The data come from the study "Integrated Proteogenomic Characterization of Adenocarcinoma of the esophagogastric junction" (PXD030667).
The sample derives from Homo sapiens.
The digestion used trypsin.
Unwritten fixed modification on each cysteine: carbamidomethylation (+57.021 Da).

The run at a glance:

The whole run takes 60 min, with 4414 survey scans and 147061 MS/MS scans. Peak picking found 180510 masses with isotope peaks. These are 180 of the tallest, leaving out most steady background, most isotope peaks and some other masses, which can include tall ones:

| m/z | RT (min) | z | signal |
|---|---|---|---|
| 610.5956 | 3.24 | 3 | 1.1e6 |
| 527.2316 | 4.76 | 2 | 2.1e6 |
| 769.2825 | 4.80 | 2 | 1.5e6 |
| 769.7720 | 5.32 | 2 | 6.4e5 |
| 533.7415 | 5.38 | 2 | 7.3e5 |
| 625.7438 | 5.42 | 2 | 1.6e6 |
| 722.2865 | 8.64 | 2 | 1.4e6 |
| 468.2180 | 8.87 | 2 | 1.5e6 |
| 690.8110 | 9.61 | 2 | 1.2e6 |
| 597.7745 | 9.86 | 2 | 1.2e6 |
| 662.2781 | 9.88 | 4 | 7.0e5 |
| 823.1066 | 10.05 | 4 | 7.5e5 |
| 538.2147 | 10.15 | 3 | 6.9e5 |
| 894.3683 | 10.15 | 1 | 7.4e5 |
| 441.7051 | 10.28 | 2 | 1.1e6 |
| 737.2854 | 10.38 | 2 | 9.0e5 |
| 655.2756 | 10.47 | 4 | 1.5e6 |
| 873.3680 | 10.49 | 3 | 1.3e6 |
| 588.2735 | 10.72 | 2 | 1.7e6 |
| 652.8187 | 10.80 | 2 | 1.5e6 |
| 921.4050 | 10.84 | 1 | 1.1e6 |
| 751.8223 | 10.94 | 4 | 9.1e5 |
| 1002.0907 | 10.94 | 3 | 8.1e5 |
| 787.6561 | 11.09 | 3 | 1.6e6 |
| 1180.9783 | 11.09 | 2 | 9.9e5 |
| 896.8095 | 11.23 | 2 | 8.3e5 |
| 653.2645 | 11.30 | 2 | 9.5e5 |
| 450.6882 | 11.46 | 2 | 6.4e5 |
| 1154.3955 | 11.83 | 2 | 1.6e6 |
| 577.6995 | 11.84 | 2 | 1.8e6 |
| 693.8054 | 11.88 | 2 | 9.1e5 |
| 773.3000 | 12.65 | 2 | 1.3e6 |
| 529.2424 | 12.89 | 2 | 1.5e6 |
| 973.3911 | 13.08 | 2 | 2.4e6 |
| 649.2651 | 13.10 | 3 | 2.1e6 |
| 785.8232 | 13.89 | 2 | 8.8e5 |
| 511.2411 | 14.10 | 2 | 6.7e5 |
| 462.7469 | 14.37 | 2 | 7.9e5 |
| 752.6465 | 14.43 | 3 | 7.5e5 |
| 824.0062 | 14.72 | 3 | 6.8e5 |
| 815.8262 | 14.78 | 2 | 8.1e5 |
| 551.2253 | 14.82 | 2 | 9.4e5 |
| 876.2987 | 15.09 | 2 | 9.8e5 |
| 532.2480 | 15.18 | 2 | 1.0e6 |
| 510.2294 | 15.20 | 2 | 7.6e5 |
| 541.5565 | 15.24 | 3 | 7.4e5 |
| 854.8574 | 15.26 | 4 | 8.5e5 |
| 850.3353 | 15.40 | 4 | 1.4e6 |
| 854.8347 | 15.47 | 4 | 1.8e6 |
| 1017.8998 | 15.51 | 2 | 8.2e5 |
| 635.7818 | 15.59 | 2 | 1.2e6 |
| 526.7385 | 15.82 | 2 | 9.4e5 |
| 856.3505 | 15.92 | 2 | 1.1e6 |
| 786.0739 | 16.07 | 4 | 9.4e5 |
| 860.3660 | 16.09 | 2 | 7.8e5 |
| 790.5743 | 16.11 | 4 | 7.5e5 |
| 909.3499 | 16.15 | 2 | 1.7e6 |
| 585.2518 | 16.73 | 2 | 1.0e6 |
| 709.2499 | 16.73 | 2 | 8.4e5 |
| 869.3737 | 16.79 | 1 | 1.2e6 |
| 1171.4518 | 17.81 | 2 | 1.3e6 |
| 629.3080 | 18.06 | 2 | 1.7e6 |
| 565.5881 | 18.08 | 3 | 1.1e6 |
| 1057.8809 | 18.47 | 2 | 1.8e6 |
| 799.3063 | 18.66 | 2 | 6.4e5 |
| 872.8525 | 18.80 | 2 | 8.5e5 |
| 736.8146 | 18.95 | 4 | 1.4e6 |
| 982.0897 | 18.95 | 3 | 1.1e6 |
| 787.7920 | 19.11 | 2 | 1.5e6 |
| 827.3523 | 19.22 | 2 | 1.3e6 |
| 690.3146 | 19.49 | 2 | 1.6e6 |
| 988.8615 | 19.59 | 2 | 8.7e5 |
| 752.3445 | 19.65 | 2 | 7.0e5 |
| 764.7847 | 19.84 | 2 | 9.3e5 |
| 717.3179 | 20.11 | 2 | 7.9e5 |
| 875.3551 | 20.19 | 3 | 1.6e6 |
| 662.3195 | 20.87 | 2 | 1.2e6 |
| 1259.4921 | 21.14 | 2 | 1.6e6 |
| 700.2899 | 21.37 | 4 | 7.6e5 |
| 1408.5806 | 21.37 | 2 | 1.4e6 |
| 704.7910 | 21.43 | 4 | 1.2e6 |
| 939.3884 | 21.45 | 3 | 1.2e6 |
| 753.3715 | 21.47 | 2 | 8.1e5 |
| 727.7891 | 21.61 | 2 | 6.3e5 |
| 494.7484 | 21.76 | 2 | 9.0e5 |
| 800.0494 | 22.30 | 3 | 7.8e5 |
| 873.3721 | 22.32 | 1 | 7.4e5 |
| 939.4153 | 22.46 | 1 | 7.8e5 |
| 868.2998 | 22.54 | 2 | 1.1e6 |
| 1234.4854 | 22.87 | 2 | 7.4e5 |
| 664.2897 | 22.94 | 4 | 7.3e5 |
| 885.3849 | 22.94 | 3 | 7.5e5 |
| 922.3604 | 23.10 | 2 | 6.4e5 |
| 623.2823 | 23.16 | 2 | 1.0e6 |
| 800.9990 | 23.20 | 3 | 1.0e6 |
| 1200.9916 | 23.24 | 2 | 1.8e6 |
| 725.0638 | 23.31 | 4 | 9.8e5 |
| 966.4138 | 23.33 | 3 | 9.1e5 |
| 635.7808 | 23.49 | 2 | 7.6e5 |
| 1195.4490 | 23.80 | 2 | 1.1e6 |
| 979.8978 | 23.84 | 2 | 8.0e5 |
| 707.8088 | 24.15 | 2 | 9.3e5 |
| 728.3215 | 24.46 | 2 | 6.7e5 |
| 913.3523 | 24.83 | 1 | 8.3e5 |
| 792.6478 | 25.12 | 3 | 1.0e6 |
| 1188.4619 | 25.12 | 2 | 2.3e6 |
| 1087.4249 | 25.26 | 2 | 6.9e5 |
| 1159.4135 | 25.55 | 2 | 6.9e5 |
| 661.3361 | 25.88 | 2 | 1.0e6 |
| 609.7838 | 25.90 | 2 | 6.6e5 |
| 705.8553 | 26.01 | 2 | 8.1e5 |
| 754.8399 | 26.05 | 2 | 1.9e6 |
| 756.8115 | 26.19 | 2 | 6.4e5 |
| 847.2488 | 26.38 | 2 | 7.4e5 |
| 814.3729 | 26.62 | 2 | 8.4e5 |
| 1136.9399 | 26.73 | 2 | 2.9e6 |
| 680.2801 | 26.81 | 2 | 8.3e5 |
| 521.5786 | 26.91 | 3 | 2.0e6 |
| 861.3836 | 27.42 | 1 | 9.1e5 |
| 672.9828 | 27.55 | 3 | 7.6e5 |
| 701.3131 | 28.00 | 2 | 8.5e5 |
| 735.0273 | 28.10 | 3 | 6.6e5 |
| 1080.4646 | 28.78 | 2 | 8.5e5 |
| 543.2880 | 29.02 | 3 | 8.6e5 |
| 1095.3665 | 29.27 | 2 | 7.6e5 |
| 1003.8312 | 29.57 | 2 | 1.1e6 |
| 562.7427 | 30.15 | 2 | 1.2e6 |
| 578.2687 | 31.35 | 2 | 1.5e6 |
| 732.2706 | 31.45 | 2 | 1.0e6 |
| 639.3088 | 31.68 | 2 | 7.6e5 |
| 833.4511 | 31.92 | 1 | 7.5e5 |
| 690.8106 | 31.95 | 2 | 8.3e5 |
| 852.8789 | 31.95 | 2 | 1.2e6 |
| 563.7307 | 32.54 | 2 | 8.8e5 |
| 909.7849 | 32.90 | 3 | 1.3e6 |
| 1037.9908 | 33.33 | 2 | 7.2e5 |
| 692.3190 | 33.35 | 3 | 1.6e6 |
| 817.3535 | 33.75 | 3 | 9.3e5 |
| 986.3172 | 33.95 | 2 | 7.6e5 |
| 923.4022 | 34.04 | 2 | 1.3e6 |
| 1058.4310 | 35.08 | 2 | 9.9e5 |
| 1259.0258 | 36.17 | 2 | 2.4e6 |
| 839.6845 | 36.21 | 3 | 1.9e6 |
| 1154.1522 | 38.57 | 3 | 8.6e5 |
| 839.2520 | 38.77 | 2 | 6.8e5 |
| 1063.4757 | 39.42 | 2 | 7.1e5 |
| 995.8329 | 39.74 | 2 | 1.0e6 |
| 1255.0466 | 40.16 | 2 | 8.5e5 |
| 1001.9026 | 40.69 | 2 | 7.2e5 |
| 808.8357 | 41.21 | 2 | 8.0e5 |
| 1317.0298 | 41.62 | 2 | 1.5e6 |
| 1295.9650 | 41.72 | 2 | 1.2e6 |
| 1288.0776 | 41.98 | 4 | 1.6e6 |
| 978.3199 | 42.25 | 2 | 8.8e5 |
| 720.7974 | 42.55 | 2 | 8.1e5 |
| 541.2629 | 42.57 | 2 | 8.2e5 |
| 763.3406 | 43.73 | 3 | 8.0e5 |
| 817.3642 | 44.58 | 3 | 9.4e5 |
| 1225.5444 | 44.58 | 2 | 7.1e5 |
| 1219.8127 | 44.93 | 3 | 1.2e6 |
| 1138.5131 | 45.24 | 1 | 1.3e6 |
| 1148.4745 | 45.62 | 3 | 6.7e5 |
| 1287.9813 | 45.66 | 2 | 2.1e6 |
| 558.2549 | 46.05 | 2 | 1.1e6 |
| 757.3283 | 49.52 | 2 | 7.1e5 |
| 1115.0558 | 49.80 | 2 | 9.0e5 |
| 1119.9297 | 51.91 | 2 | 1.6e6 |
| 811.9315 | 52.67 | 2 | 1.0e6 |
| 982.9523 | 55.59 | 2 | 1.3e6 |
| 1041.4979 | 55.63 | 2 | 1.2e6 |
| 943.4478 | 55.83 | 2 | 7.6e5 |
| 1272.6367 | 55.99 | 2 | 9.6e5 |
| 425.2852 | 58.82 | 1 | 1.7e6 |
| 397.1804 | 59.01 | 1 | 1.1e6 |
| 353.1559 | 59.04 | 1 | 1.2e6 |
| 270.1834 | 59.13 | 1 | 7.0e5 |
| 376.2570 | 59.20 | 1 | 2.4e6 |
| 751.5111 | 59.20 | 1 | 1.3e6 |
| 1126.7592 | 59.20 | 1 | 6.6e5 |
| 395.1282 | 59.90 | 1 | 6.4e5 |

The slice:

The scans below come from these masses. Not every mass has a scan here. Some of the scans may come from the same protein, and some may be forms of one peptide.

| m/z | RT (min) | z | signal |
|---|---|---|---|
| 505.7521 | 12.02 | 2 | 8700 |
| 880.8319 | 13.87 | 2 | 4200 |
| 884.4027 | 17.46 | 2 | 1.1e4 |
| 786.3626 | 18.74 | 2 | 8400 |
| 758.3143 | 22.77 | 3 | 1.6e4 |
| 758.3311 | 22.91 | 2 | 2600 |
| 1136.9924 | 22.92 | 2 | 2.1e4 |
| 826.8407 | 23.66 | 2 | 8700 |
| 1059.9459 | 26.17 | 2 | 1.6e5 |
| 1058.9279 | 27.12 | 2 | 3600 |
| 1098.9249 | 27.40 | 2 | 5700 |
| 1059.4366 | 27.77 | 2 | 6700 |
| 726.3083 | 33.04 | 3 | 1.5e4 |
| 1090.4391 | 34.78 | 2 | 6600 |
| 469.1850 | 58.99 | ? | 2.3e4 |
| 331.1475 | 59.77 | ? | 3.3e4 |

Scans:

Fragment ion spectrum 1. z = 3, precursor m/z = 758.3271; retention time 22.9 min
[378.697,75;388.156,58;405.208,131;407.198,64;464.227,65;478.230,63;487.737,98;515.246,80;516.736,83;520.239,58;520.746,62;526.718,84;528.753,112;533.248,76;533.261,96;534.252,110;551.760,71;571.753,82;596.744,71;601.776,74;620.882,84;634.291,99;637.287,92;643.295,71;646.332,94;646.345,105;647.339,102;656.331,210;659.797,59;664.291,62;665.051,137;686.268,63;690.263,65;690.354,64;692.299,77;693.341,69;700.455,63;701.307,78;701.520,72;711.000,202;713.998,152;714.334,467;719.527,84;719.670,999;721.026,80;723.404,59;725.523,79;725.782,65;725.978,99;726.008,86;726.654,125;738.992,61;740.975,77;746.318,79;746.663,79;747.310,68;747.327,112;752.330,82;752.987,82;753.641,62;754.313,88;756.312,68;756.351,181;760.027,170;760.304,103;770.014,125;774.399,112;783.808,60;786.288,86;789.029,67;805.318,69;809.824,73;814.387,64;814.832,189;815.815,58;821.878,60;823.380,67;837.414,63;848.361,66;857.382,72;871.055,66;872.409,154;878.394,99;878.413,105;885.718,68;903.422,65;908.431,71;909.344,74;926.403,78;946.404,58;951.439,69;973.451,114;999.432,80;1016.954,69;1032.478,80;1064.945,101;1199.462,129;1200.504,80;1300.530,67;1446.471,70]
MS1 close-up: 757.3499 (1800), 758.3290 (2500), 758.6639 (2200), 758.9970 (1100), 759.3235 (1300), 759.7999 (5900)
Candidate sequences:
1) RQEIESETTS(ph)EEQIQEEK, 60%
2) RQEIESETT(ph)SEEQIQEEK, 30%
Same sequence; the site is what is uncertain.
Annotation for the first candidate:
y4+ 533.261
y5+ 646.345
y6+ 774.399
y8+ 1032.478
y8++ 516.736
y9+ 1199.462
y10+ 1300.530
b5+ 656.331
b7+ 872.409
b8+ 973.451
b16++ 999.432
y4-H2O+ 515.246
y6-H2O++ 378.697
y10-H3PO4++ 601.776
y11-H2O++ 692.299
b8-H2O++ 478.230
b9-H2O++ 528.753
b12-H3PO4++ 701.307
b13-H2O++ 805.318
b14-H3PO4++ 821.878
b15-NH3++ 926.403
prec-H2O+++ 752.330

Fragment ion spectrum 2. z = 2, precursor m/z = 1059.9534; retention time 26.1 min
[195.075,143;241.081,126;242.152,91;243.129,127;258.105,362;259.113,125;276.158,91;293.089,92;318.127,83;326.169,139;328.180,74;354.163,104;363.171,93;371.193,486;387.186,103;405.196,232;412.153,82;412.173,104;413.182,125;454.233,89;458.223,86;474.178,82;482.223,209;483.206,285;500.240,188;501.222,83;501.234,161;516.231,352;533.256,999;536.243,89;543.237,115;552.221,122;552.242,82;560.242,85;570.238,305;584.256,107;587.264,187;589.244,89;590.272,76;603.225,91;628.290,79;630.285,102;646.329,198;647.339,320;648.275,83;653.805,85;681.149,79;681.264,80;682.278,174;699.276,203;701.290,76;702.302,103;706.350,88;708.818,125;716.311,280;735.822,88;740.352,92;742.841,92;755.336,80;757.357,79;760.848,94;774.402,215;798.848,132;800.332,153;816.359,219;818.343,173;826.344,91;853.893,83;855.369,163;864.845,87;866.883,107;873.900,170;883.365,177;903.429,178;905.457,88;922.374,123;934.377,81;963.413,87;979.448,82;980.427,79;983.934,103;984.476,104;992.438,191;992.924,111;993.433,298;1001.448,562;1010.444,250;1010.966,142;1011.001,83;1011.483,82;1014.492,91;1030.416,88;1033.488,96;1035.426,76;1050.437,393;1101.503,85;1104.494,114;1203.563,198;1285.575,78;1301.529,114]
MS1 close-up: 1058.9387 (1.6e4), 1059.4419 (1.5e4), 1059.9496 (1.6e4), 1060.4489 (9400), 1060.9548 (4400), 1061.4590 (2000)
Candidate sequences:
1) QEIESETTS(ph)EEQIQEEK isolated at M+2, 80%
2) QEIESETT(ph)SEEQIQEEK isolated at M+2, 15%
Same sequence; the site is what is uncertain.
Annotation for the first candidate:
y2+ 276.158
y3+ 405.196
y4+ 533.256
y5+ 646.329
y6+ 774.402
y7+ 903.429
y11++ 701.290
b2+ 258.105
b3+ 371.193
b4+ 500.240
b5+ 587.264
b6+ 716.311
y3-H2O+ 387.186
y4-NH3+ 516.231
y8-H2O+ 1014.492
y9-H3PO4+ 1101.503
y14-H2O++ 864.845
b2-NH3+ 241.081
b3-NH3+ 354.163
b4-H2O+ 482.223
b4-NH3+ 483.206
b5-NH3+ 570.238
b6-NH3+ 699.276
b7-NH3+ 800.332
prec-NH3++ 1050.437
internal SET 318.127

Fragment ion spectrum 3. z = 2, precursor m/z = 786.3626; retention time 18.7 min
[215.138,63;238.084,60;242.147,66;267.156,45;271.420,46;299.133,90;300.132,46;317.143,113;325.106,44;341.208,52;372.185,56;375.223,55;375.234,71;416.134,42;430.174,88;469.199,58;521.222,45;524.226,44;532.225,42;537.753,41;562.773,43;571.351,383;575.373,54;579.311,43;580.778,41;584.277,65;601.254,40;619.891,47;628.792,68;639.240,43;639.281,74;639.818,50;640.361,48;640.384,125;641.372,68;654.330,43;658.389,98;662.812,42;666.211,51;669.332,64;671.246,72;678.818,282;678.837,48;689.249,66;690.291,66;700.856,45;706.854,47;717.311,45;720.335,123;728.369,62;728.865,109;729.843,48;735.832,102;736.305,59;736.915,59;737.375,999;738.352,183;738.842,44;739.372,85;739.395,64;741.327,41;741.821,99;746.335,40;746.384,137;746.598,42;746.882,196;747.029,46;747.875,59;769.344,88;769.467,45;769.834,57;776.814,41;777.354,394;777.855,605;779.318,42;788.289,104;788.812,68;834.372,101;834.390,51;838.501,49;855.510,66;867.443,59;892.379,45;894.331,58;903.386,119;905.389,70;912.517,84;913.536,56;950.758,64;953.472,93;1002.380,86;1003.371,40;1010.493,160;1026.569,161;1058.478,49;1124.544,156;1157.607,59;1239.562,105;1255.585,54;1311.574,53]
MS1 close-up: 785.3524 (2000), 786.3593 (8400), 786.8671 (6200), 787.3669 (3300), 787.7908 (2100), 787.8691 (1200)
Candidate sequences:
1) TNTMNGSKS(ph)PVISR, 99%
Annotation:
y3+ 375.234
y5+ 571.351
y6+ 738.352
y8+ 953.472
y9+ 1010.493
y10+ 1124.544
y10++ 562.773
y11+ 1255.585
y12++ 678.818
y13++ 735.832
b3+ 317.143
b8+ 834.372
y6-H3PO4+ 640.384
y6-H2O+ 720.335
y8-H3PO4+ 855.510
y9-H3PO4+ 912.517
y10-H3PO4+ 1026.569
y11-H3PO4+ 1157.607
y11-H3PO4++ 579.311
b3-H2O+ 299.133
b4-H2O+ 430.174
b7-NH3+ 689.249
b9-H3PO4+ 903.386
b13-H2O++ 690.291
prec-H3PO4++ 737.375
prec-H2O++ 777.354
prec-NH3++ 777.855

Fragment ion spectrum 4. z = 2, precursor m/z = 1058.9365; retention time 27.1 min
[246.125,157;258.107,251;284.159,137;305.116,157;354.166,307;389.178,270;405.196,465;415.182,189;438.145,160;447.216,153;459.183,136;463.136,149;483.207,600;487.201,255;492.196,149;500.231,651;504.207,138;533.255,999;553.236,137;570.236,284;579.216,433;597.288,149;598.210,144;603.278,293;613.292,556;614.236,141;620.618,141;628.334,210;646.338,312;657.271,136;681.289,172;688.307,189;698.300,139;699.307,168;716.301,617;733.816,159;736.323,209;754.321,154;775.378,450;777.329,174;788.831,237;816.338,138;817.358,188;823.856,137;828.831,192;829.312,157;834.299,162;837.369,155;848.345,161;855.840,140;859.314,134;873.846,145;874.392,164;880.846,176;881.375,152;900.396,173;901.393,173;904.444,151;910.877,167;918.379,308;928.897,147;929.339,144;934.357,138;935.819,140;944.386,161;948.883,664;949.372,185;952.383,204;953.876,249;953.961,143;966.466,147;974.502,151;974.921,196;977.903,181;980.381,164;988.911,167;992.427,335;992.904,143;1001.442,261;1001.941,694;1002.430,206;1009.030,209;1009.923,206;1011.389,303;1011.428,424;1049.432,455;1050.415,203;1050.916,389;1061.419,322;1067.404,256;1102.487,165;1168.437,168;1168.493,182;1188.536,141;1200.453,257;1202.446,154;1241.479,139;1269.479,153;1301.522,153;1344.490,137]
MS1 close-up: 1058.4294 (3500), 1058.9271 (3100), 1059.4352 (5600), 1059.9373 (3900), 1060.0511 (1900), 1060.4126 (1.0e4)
Candidate sequences:
1) QEIESETT(ph)SEEQIQEEK, 40%
2) QEIESETTS(ph)EEQIQEEK, 35%
3) QEIESET(ph)TSEEQIQEEK, 15%
Same sequence; the site is what is uncertain.
Annotation for the first candidate:
y3+ 405.196
y4+ 533.255
y5+ 646.338
y14++ 873.846
b2+ 258.107
b4+ 500.231
b6+ 716.301
b7+ 817.358
y5-H2O+ 628.334
y9-NH3+ 1102.487
b3-NH3+ 354.166
b4-NH3+ 483.207
b5-NH3+ 570.236
b6-H2O+ 698.300
b8-H3PO4+ 900.396
a6+ 688.307
prec-NH3++ 1050.415
b8-H3PO4+ iso1 901.393
prec-NH3++ iso1 1050.916

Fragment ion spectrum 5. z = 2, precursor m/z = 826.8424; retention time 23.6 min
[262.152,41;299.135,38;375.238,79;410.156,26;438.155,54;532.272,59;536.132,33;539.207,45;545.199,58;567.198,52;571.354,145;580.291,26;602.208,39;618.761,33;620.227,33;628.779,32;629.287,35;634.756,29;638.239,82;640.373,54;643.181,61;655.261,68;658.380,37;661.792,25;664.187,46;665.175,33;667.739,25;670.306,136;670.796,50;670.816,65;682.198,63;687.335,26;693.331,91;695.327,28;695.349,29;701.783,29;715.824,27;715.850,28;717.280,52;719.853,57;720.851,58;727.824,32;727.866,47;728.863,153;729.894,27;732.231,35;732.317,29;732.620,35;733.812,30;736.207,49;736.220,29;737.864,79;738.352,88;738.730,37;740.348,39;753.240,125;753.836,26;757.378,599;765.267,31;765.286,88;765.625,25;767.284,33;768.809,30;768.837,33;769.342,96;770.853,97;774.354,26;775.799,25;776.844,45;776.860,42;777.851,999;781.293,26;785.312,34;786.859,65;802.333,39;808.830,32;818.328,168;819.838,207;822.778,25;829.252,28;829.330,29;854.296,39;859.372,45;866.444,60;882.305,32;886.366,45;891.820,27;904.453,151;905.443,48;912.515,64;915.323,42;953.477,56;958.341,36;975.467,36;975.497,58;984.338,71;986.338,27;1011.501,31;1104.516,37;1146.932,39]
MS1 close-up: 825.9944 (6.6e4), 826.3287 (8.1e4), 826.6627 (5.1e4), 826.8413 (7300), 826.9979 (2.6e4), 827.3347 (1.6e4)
Relative to scan 3, the neutral mass is about 80.96 Da heavier. Recurring here: that scan's y3+, y5+, y6+ and y8+. Shifted by that mass: scan 3's b8+ to 915.323.
Candidate sequences:
1) T(ph)NTMN(deam)GSKS(ph)PVISR, 85%
Annotation:
y2+ 262.152
y3+ 375.238
y5+ 571.354
y6+ 738.352
y7+ 866.444
y8+ 953.477
y11++ 628.779
b5+ 643.181
b8+ 915.323
y6-H3PO4+ 640.373
y9-H3PO4+ 912.515
y12-H2O++ 670.306
y12-NH3++ 670.796
y13-H3PO4++ 687.335
y13-NH3++ 727.824
b3-H3PO4+ 299.135
b5-H3PO4+ 545.199
b6-H2O+ 682.198
b9-H3PO4+ 984.338
prec-H3PO4++ 777.851
prec-NH3++ 818.328

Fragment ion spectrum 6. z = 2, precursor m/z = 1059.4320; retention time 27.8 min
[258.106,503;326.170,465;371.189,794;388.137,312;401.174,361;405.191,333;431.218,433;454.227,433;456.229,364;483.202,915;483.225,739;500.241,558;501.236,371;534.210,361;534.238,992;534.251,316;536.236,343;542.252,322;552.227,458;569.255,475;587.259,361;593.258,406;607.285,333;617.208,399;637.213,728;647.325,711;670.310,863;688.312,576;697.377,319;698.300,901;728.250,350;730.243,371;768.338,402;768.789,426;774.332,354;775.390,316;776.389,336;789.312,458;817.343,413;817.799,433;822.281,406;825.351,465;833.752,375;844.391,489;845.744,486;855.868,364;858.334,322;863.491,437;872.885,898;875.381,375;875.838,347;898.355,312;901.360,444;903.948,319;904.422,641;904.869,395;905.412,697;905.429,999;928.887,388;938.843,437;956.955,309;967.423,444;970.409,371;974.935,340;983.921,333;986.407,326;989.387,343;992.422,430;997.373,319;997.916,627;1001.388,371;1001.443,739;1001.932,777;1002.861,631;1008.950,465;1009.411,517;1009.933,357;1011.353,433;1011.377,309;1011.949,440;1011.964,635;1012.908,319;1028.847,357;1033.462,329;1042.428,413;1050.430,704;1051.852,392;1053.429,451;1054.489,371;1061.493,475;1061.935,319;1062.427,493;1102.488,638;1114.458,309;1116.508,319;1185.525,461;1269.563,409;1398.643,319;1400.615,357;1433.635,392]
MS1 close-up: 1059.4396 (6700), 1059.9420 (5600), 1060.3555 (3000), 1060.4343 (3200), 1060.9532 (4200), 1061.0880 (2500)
Candidate sequences: unknown

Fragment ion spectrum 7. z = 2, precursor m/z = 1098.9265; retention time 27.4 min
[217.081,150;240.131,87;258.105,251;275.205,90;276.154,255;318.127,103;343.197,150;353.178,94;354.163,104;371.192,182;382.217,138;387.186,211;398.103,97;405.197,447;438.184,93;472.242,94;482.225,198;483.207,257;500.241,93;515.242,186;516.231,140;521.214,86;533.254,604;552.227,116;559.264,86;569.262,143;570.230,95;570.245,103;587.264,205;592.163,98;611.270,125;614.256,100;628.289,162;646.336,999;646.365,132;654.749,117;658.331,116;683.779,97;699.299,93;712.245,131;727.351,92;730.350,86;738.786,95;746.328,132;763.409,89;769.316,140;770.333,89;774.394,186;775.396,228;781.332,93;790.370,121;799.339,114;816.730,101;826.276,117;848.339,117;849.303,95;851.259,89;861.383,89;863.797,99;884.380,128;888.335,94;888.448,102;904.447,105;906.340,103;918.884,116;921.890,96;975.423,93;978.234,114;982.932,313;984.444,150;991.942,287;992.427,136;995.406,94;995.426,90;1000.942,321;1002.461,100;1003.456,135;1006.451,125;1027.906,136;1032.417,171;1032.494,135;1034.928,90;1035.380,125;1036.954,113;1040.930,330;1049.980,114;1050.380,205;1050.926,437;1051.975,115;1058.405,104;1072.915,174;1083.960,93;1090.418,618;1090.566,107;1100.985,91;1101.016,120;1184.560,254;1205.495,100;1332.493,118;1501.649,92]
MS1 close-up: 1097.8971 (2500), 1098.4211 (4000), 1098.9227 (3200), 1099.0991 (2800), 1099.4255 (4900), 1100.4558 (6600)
Candidate sequences:
1) QEIESETT(ph)S(ph)EEQIQEEK, 35%
2) QEIESET(ph)TS(ph)EEQIQEEK, 30%
3) QEIESET(ph)T(ph)SEEQIQEEK, 25%
Same sequence; the site is what is uncertain.
Annotation for the first candidate:
y2+ 276.154
y3+ 405.197
y4+ 533.254
y5+ 646.336
y6+ 774.394
y8+ 1032.494
y13++ 849.303
b2+ 258.105
b3+ 371.192
b4+ 500.241
b5+ 587.264
y3-H2O+ 387.186
y4-H2O+ 515.242
y4-NH3+ 516.231
b3-H2O+ 353.178
b3-NH3+ 354.163
b4-H2O+ 482.225
b4-NH3+ 483.207
b5-H2O+ 569.262
b5-NH3+ 570.245
b7-H2O+ 799.339
a3+ 343.197
prec-NH3++ 1090.418
internal SET 318.127

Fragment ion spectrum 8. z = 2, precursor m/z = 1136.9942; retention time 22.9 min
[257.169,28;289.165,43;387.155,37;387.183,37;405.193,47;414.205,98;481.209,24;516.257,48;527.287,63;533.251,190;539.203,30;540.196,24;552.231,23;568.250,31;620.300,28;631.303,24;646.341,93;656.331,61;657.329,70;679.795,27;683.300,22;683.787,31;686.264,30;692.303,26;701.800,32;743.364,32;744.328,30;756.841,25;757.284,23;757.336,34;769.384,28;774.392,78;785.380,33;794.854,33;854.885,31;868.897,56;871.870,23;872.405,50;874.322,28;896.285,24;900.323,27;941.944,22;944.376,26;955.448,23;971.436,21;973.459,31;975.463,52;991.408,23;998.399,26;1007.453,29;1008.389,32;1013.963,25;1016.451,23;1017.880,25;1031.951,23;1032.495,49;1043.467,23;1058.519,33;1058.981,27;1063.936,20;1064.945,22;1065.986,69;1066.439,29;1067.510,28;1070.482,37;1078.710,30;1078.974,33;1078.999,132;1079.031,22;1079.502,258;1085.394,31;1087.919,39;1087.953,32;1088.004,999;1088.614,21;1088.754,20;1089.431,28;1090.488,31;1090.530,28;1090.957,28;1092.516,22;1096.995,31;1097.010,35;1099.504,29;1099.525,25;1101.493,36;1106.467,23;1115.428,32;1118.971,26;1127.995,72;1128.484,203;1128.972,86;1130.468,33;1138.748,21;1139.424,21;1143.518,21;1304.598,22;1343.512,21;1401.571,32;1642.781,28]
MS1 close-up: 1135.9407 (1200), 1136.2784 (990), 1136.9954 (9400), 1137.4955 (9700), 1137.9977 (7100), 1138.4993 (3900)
Candidate sequences:
1) RQEIESETTS(ph)EEQIQEEK, 85%
2) RQEIESETT(ph)SEEQIQEEK, 10%
Same sequence; the site is what is uncertain.
Annotation for the first candidate:
y3+ 405.193
y4+ 533.251
y5+ 646.341
y6+ 774.392
y8+ 1032.495
y11+ 1401.571
b3+ 414.205
b4+ 527.287
b5+ 656.331
b6+ 743.364
b7+ 872.405
b8+ 973.459
b17++ 1063.936
y3-H2O+ 387.183
y9-H3PO4+ 1101.493
y12-NH3++ 757.284
b8-H2O+ 955.448
b10-H3PO4+ 1143.518
b14-H3PO4+ 1642.781
a2+ 257.169
prec-H3PO4++ 1088.004
prec-H2O++ 1127.995
prec-NH3++ 1128.484

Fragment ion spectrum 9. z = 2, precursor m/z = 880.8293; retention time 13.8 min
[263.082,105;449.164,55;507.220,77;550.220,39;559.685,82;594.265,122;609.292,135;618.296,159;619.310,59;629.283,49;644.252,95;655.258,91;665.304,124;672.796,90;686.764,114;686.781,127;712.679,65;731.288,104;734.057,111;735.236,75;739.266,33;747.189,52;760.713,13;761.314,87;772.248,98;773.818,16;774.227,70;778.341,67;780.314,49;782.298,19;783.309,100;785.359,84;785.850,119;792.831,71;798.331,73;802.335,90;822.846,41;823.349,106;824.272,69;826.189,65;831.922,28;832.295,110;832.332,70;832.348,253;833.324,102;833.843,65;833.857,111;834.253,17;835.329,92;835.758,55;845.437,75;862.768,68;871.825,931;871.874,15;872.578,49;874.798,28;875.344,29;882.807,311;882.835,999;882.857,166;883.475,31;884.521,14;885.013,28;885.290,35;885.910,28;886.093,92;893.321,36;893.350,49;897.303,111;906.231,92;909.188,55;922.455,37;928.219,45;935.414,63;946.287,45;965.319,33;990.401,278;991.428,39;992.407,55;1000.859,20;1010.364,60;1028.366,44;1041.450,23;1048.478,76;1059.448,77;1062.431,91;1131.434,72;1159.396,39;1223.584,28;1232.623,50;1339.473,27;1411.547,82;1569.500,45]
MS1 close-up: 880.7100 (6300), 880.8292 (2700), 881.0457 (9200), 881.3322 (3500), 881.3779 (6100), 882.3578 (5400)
Candidate sequences:
1) EDGSSKS(ph)PDCPVCSR, 98%
Annotation:
y5+ 618.296
y7+ 893.350
y8+ 990.401
y11++ 686.764
b12+ 1339.473
y7-H2O+ 875.344
y10-H3PO4++ 594.265
b9-H2O+ 965.319
b14-NH3+ 1569.500
prec-H2O++ 871.825

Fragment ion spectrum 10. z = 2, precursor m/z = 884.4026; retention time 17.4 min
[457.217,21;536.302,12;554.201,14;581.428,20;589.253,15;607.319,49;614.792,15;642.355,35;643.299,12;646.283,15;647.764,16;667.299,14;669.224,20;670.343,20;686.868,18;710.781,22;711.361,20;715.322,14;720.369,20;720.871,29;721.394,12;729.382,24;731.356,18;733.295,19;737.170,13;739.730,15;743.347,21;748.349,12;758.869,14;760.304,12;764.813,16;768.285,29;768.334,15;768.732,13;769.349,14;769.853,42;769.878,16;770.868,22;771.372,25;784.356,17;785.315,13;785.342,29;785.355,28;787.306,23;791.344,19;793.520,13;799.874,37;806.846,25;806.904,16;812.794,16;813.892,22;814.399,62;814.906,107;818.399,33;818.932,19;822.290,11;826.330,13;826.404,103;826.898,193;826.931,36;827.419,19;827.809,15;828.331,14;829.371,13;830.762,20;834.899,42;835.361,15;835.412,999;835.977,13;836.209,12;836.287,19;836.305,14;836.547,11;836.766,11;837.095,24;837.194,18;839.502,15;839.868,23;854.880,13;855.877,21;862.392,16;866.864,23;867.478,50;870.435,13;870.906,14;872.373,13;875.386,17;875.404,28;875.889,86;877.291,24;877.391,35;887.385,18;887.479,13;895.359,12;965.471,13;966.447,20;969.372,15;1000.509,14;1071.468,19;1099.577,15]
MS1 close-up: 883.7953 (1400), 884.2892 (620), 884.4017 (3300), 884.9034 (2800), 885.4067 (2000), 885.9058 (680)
Candidate sequences:
1) TES(ph)RDVDSRPEIQR, 75%
2) TESRDVDS(ph)RPEIQR, 15%
3) T(ph)ESRDVDSRPEIQR, 5%
Same sequence; the site is what is uncertain.
Annotation for the first candidate:
y5+ 642.355
y8+ 1000.509
y9+ 1099.577
y12++ 769.349
b4+ 554.201
b5+ 669.224
b6+ 768.285
y7-H2O+ 867.478
y12-H3PO4++ 720.369
b7-H3PO4+ 785.342
b8-H3PO4+ 872.373
b13-H3PO4++ 748.349
prec-H3PO4++ 835.412
prec-H2O++ 875.404
prec-NH3++ 875.889
y12-H3PO4++ iso1 720.871

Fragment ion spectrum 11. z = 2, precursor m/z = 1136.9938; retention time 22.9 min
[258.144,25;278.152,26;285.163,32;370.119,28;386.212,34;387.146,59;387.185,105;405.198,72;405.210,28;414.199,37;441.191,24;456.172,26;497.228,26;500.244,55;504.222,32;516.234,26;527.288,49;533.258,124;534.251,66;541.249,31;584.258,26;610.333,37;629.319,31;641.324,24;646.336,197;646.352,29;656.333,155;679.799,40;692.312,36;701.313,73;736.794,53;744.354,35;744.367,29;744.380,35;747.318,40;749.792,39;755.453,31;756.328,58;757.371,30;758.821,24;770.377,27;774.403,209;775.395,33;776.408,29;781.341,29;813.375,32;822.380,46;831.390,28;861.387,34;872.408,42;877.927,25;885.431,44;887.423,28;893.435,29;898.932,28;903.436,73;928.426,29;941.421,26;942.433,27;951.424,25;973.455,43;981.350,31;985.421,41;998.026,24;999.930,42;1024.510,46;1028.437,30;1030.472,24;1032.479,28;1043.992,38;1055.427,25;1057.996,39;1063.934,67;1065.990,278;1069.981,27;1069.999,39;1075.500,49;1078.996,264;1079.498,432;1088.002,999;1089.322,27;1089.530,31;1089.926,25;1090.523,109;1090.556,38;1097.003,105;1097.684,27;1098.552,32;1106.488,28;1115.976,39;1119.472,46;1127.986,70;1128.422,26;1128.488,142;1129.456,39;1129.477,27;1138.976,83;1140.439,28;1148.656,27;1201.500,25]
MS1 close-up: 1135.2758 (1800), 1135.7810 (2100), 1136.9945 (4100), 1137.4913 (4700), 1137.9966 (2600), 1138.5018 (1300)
Same precursor as scan 8 and at about the same time. The peaks in common include scan 8's b7+, b8+, b17++, y3+, y4+, y5+, y6+ and y8+.
Candidate sequences:
1) RQEIESETTS(ph)EEQIQEEK, 60%
2) RQEIESETT(ph)SEEQIQEEK, 35%
Same sequence; the site is what is uncertain.
Annotation for the first candidate:
y3+ 405.198
y4+ 533.258
y5+ 646.336
y6+ 774.403
y7+ 903.436
y8+ 1032.479
b2+ 285.163
b4+ 527.288
b5+ 656.333
b7+ 872.408
b8+ 973.455
b17++ 1063.934
y2-H2O+ 258.144
y3-H2O+ 387.185
y4-NH3+ 516.234
y5-NH3+ 629.319
y6-NH3+ 757.371
y7-H2O+ 885.431
b12-H3PO4++ 701.313
b17-NH3++ 1055.427
a3+ 386.212
prec-H3PO4++ 1088.002
prec-H2O++ 1127.986
prec-NH3++ 1128.488
internal EEQ 387.146

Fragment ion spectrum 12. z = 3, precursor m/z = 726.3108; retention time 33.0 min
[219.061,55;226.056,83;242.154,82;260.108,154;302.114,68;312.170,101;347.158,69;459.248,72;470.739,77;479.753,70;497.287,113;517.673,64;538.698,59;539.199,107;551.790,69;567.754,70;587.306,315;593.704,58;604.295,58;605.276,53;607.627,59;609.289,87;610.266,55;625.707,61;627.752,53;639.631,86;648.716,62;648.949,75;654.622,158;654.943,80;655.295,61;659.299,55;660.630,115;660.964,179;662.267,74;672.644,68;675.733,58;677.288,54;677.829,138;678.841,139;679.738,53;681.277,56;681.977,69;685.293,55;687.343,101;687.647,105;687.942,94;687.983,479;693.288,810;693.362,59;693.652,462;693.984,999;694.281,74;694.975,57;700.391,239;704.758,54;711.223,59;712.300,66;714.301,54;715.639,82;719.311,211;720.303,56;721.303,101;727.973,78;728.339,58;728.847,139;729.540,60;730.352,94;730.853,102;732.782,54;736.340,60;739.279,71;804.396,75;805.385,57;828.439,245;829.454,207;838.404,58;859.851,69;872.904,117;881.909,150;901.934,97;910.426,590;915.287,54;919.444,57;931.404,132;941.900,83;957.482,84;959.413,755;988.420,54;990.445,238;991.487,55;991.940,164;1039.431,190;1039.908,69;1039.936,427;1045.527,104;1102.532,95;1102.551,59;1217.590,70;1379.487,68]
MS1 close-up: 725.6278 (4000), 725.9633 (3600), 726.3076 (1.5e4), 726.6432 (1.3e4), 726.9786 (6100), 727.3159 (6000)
Candidate sequences:
1) VCGKHATMFGQGS(ph)Y(ph)FAKK, 50%
Annotation:
y5+ 736.340
y16++ 959.413
y17++ 1039.431
y17+++ 693.288
b2+ 260.108
b11++ 609.289
b13++ 721.303
y5-NH3+ 719.311
y6-H3PO4+ 805.385
y8-H3PO4+ 990.445
y15-H3PO4++ 881.909
y16-H3PO4++ 910.426
b13-H2O++ 712.300
prec-H3PO4+++ 693.652
prec-H2O+++ 720.303
prec-H3PO4+++ iso1 693.984
y17++ iso1 1039.936

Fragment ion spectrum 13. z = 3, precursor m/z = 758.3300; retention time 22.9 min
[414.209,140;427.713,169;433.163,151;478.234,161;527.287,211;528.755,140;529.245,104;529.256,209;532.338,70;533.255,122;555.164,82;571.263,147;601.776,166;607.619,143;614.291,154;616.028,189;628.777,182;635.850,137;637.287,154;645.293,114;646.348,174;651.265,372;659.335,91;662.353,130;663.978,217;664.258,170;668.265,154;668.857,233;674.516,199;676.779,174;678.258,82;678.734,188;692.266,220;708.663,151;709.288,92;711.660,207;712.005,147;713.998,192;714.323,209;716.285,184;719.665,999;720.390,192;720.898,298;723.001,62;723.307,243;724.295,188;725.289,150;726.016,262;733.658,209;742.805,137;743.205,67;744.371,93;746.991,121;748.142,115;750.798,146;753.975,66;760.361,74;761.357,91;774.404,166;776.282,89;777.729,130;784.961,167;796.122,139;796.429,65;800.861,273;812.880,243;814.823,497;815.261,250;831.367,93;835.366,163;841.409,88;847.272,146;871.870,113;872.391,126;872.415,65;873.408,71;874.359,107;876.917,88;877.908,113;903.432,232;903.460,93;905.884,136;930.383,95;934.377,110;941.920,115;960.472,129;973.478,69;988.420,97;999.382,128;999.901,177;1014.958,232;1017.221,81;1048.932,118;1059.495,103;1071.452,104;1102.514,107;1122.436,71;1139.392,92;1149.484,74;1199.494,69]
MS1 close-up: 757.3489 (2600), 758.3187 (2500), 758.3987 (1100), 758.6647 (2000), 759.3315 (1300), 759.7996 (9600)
Candidate sequences:
1) RQEIESETTS(ph)EEQIQEEK, 30%
2) RQEIESET(ph)TSEEQIQEEK, 25%
3) RQEIESETT(ph)SEEQIQEEK, 15%
Same sequence; the site is what is uncertain.
Annotation for the first candidate:
y4+ 533.255
y5+ 646.348
y6+ 774.404
y7+ 903.432
y9+ 1199.494
y15++ 930.383
b3+ 414.209
b4+ 527.287
b7+ 872.415
b8+ 973.478
y10-H3PO4++ 601.776
b8-H2O++ 478.234
b9-H2O++ 528.755
b9-NH3++ 529.245
b11-H2O++ 676.779
b17-H3PO4++ 1014.958

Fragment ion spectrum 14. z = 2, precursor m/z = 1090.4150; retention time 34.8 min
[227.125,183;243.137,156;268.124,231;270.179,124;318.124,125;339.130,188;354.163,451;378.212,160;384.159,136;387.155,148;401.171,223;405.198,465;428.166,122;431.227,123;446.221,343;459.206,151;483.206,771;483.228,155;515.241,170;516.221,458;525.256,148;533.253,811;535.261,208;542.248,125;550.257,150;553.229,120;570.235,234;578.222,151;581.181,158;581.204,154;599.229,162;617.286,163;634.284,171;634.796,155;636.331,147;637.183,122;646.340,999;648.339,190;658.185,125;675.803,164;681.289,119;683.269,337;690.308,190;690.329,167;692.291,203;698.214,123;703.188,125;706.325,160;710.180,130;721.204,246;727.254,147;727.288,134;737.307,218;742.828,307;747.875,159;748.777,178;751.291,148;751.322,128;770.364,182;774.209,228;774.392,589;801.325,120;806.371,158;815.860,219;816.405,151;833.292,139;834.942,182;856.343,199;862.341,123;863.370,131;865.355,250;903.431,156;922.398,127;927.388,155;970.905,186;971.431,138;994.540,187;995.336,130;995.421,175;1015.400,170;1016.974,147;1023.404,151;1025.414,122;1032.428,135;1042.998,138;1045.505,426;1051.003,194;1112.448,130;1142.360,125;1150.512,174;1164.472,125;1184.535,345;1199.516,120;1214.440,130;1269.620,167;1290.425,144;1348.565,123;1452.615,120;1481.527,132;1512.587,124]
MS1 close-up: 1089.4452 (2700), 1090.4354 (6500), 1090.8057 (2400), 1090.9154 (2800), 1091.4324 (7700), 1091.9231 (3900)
Against scan 8, this peptide measures about 93.16 Da lighter. Recurring here: that scan's y3+, y4+, y5+ and y6+.
Candidate sequences:
1) (pyro)-QEIESETT(ph)S(ph)EEQIQEEK, 55%
2) (pyro)-QEIESET(ph)TS(ph)EEQIQEEK, 20%
3) (pyro)-QEIESET(ph)T(ph)SEEQIQEEK, 20%
Same sequence; the site is what is uncertain.
Annotation for the first candidate:
y3+ 405.198
y4+ 533.253
y5+ 646.340
y6+ 774.392
y7+ 903.431
y11+ 1481.527
b3+ 354.163
b4+ 483.206
b5+ 570.235
y4-H2O+ 515.241
y4-NH3+ 516.221
y11-H3PO4++ 692.291
y12-H3PO4+ 1512.587
internal EIES 459.206

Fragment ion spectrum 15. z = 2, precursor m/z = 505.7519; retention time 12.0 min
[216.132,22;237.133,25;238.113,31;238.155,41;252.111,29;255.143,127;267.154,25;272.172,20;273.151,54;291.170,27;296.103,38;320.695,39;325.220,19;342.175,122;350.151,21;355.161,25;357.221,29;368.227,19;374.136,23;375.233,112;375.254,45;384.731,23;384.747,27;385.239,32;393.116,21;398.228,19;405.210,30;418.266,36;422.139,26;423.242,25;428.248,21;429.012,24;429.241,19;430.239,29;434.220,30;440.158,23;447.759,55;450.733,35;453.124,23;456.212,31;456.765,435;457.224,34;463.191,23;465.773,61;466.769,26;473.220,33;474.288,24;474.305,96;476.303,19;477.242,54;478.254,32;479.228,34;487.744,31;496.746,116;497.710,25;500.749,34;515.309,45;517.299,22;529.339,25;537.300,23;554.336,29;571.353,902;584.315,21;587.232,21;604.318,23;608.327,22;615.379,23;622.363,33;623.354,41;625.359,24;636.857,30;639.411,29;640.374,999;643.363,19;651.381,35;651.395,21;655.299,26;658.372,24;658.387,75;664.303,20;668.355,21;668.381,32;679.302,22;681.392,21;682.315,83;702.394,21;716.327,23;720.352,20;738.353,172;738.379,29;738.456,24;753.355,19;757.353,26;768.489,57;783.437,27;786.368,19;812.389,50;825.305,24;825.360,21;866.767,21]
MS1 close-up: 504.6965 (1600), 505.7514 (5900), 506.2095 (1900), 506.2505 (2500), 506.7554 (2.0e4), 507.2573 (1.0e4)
Relative to scan 3, this peptide measures about 561.22 Da lighter. Recurring here: that scan's y3+, y5+ and y6+. Shifted by that mass: that scan's b8+ to 273.151 (b3+ here).
Candidate sequences:
1) GSKS(ph)PVISR, 99%
Annotation:
y3+ 375.233
y4+ 474.305
y5+ 571.353
y6+ 738.353
y8++ 477.242
b3+ 273.151
b4+ 440.158
y3-H2O+ 357.221
y6-H3PO4+ 640.374
y6-H3PO4++ 320.695
y8-H3PO4++ 428.248
b3-H2O+ 255.143
b4-H3PO4+ 342.175
b4-H2O+ 422.139
b7-H3PO4+ 651.381
prec-H3PO4++ 456.765
prec-H2O++ 496.746
internal SK 216.132

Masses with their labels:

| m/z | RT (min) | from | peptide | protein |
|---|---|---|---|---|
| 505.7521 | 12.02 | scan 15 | GSKS(ph)PVISR | ENAH |
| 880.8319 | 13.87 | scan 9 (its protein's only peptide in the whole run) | EDGSSKS(ph)PDCPVCSR | MAEA (rests on one peptide) |
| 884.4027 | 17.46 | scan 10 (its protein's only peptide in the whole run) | TES(ph)RDVDSRPEIQR (site uncertain) | CMTM4 (rests on one peptide) |
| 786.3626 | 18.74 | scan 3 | TNTMNGSKS(ph)PVISR | ENAH |
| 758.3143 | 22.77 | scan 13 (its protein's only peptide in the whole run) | RQEIESETTS(ph)EEQIQEEK (only a guess) | VCAN, if the peptide is right (rests on one peptide) |
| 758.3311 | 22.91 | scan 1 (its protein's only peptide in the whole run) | RQEIESETTS(ph)EEQIQEEK (site uncertain) | VCAN (rests on one peptide) |
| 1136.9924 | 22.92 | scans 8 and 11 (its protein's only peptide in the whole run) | RQEIESETTS(ph)EEQIQEEK (site uncertain) | VCAN (rests on one peptide) |
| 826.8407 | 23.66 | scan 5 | T(ph)NTMN(deam)GSKS(ph)PVISR | ENAH |
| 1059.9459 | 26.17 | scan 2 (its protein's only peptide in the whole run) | QEIESETTS(ph)EEQIQEEK isolated at M+2 (site uncertain) | VCAN (rests on one peptide) |
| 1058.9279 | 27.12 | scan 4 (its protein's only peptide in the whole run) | QEIESETT(ph)SEEQIQEEK (site uncertain) | VCAN (rests on one peptide) |
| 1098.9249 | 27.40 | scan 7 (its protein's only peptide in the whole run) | QEIESETT(ph)S(ph)EEQIQEEK (site uncertain) | VCAN (rests on one peptide) |
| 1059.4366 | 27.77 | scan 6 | unknown | - |
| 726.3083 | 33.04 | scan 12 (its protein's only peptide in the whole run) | VCGKHATMFGQGS(ph)Y(ph)FAKK (uncertain) | TIPARP, if the peptide is right (rests on one peptide) |
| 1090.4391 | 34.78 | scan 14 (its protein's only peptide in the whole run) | (pyro)-QEIESETT(ph)S(ph)EEQIQEEK (site uncertain) | VCAN (rests on one peptide) |
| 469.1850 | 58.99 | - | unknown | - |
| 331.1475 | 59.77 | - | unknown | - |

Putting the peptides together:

- Scans 1, 2, 4, 7, 8, 11 and 14: 2 peptides of Versican core protein (VCAN, P13611). These scans cover residues 2107-2124 of its 3396 residues. Scan 13 may belong here too.
- Scans 3, 5 and 15: 2 peptides of Protein enabled homolog (ENAH, Q8N8S7). These scans cover residues 500-513 of its 591 residues.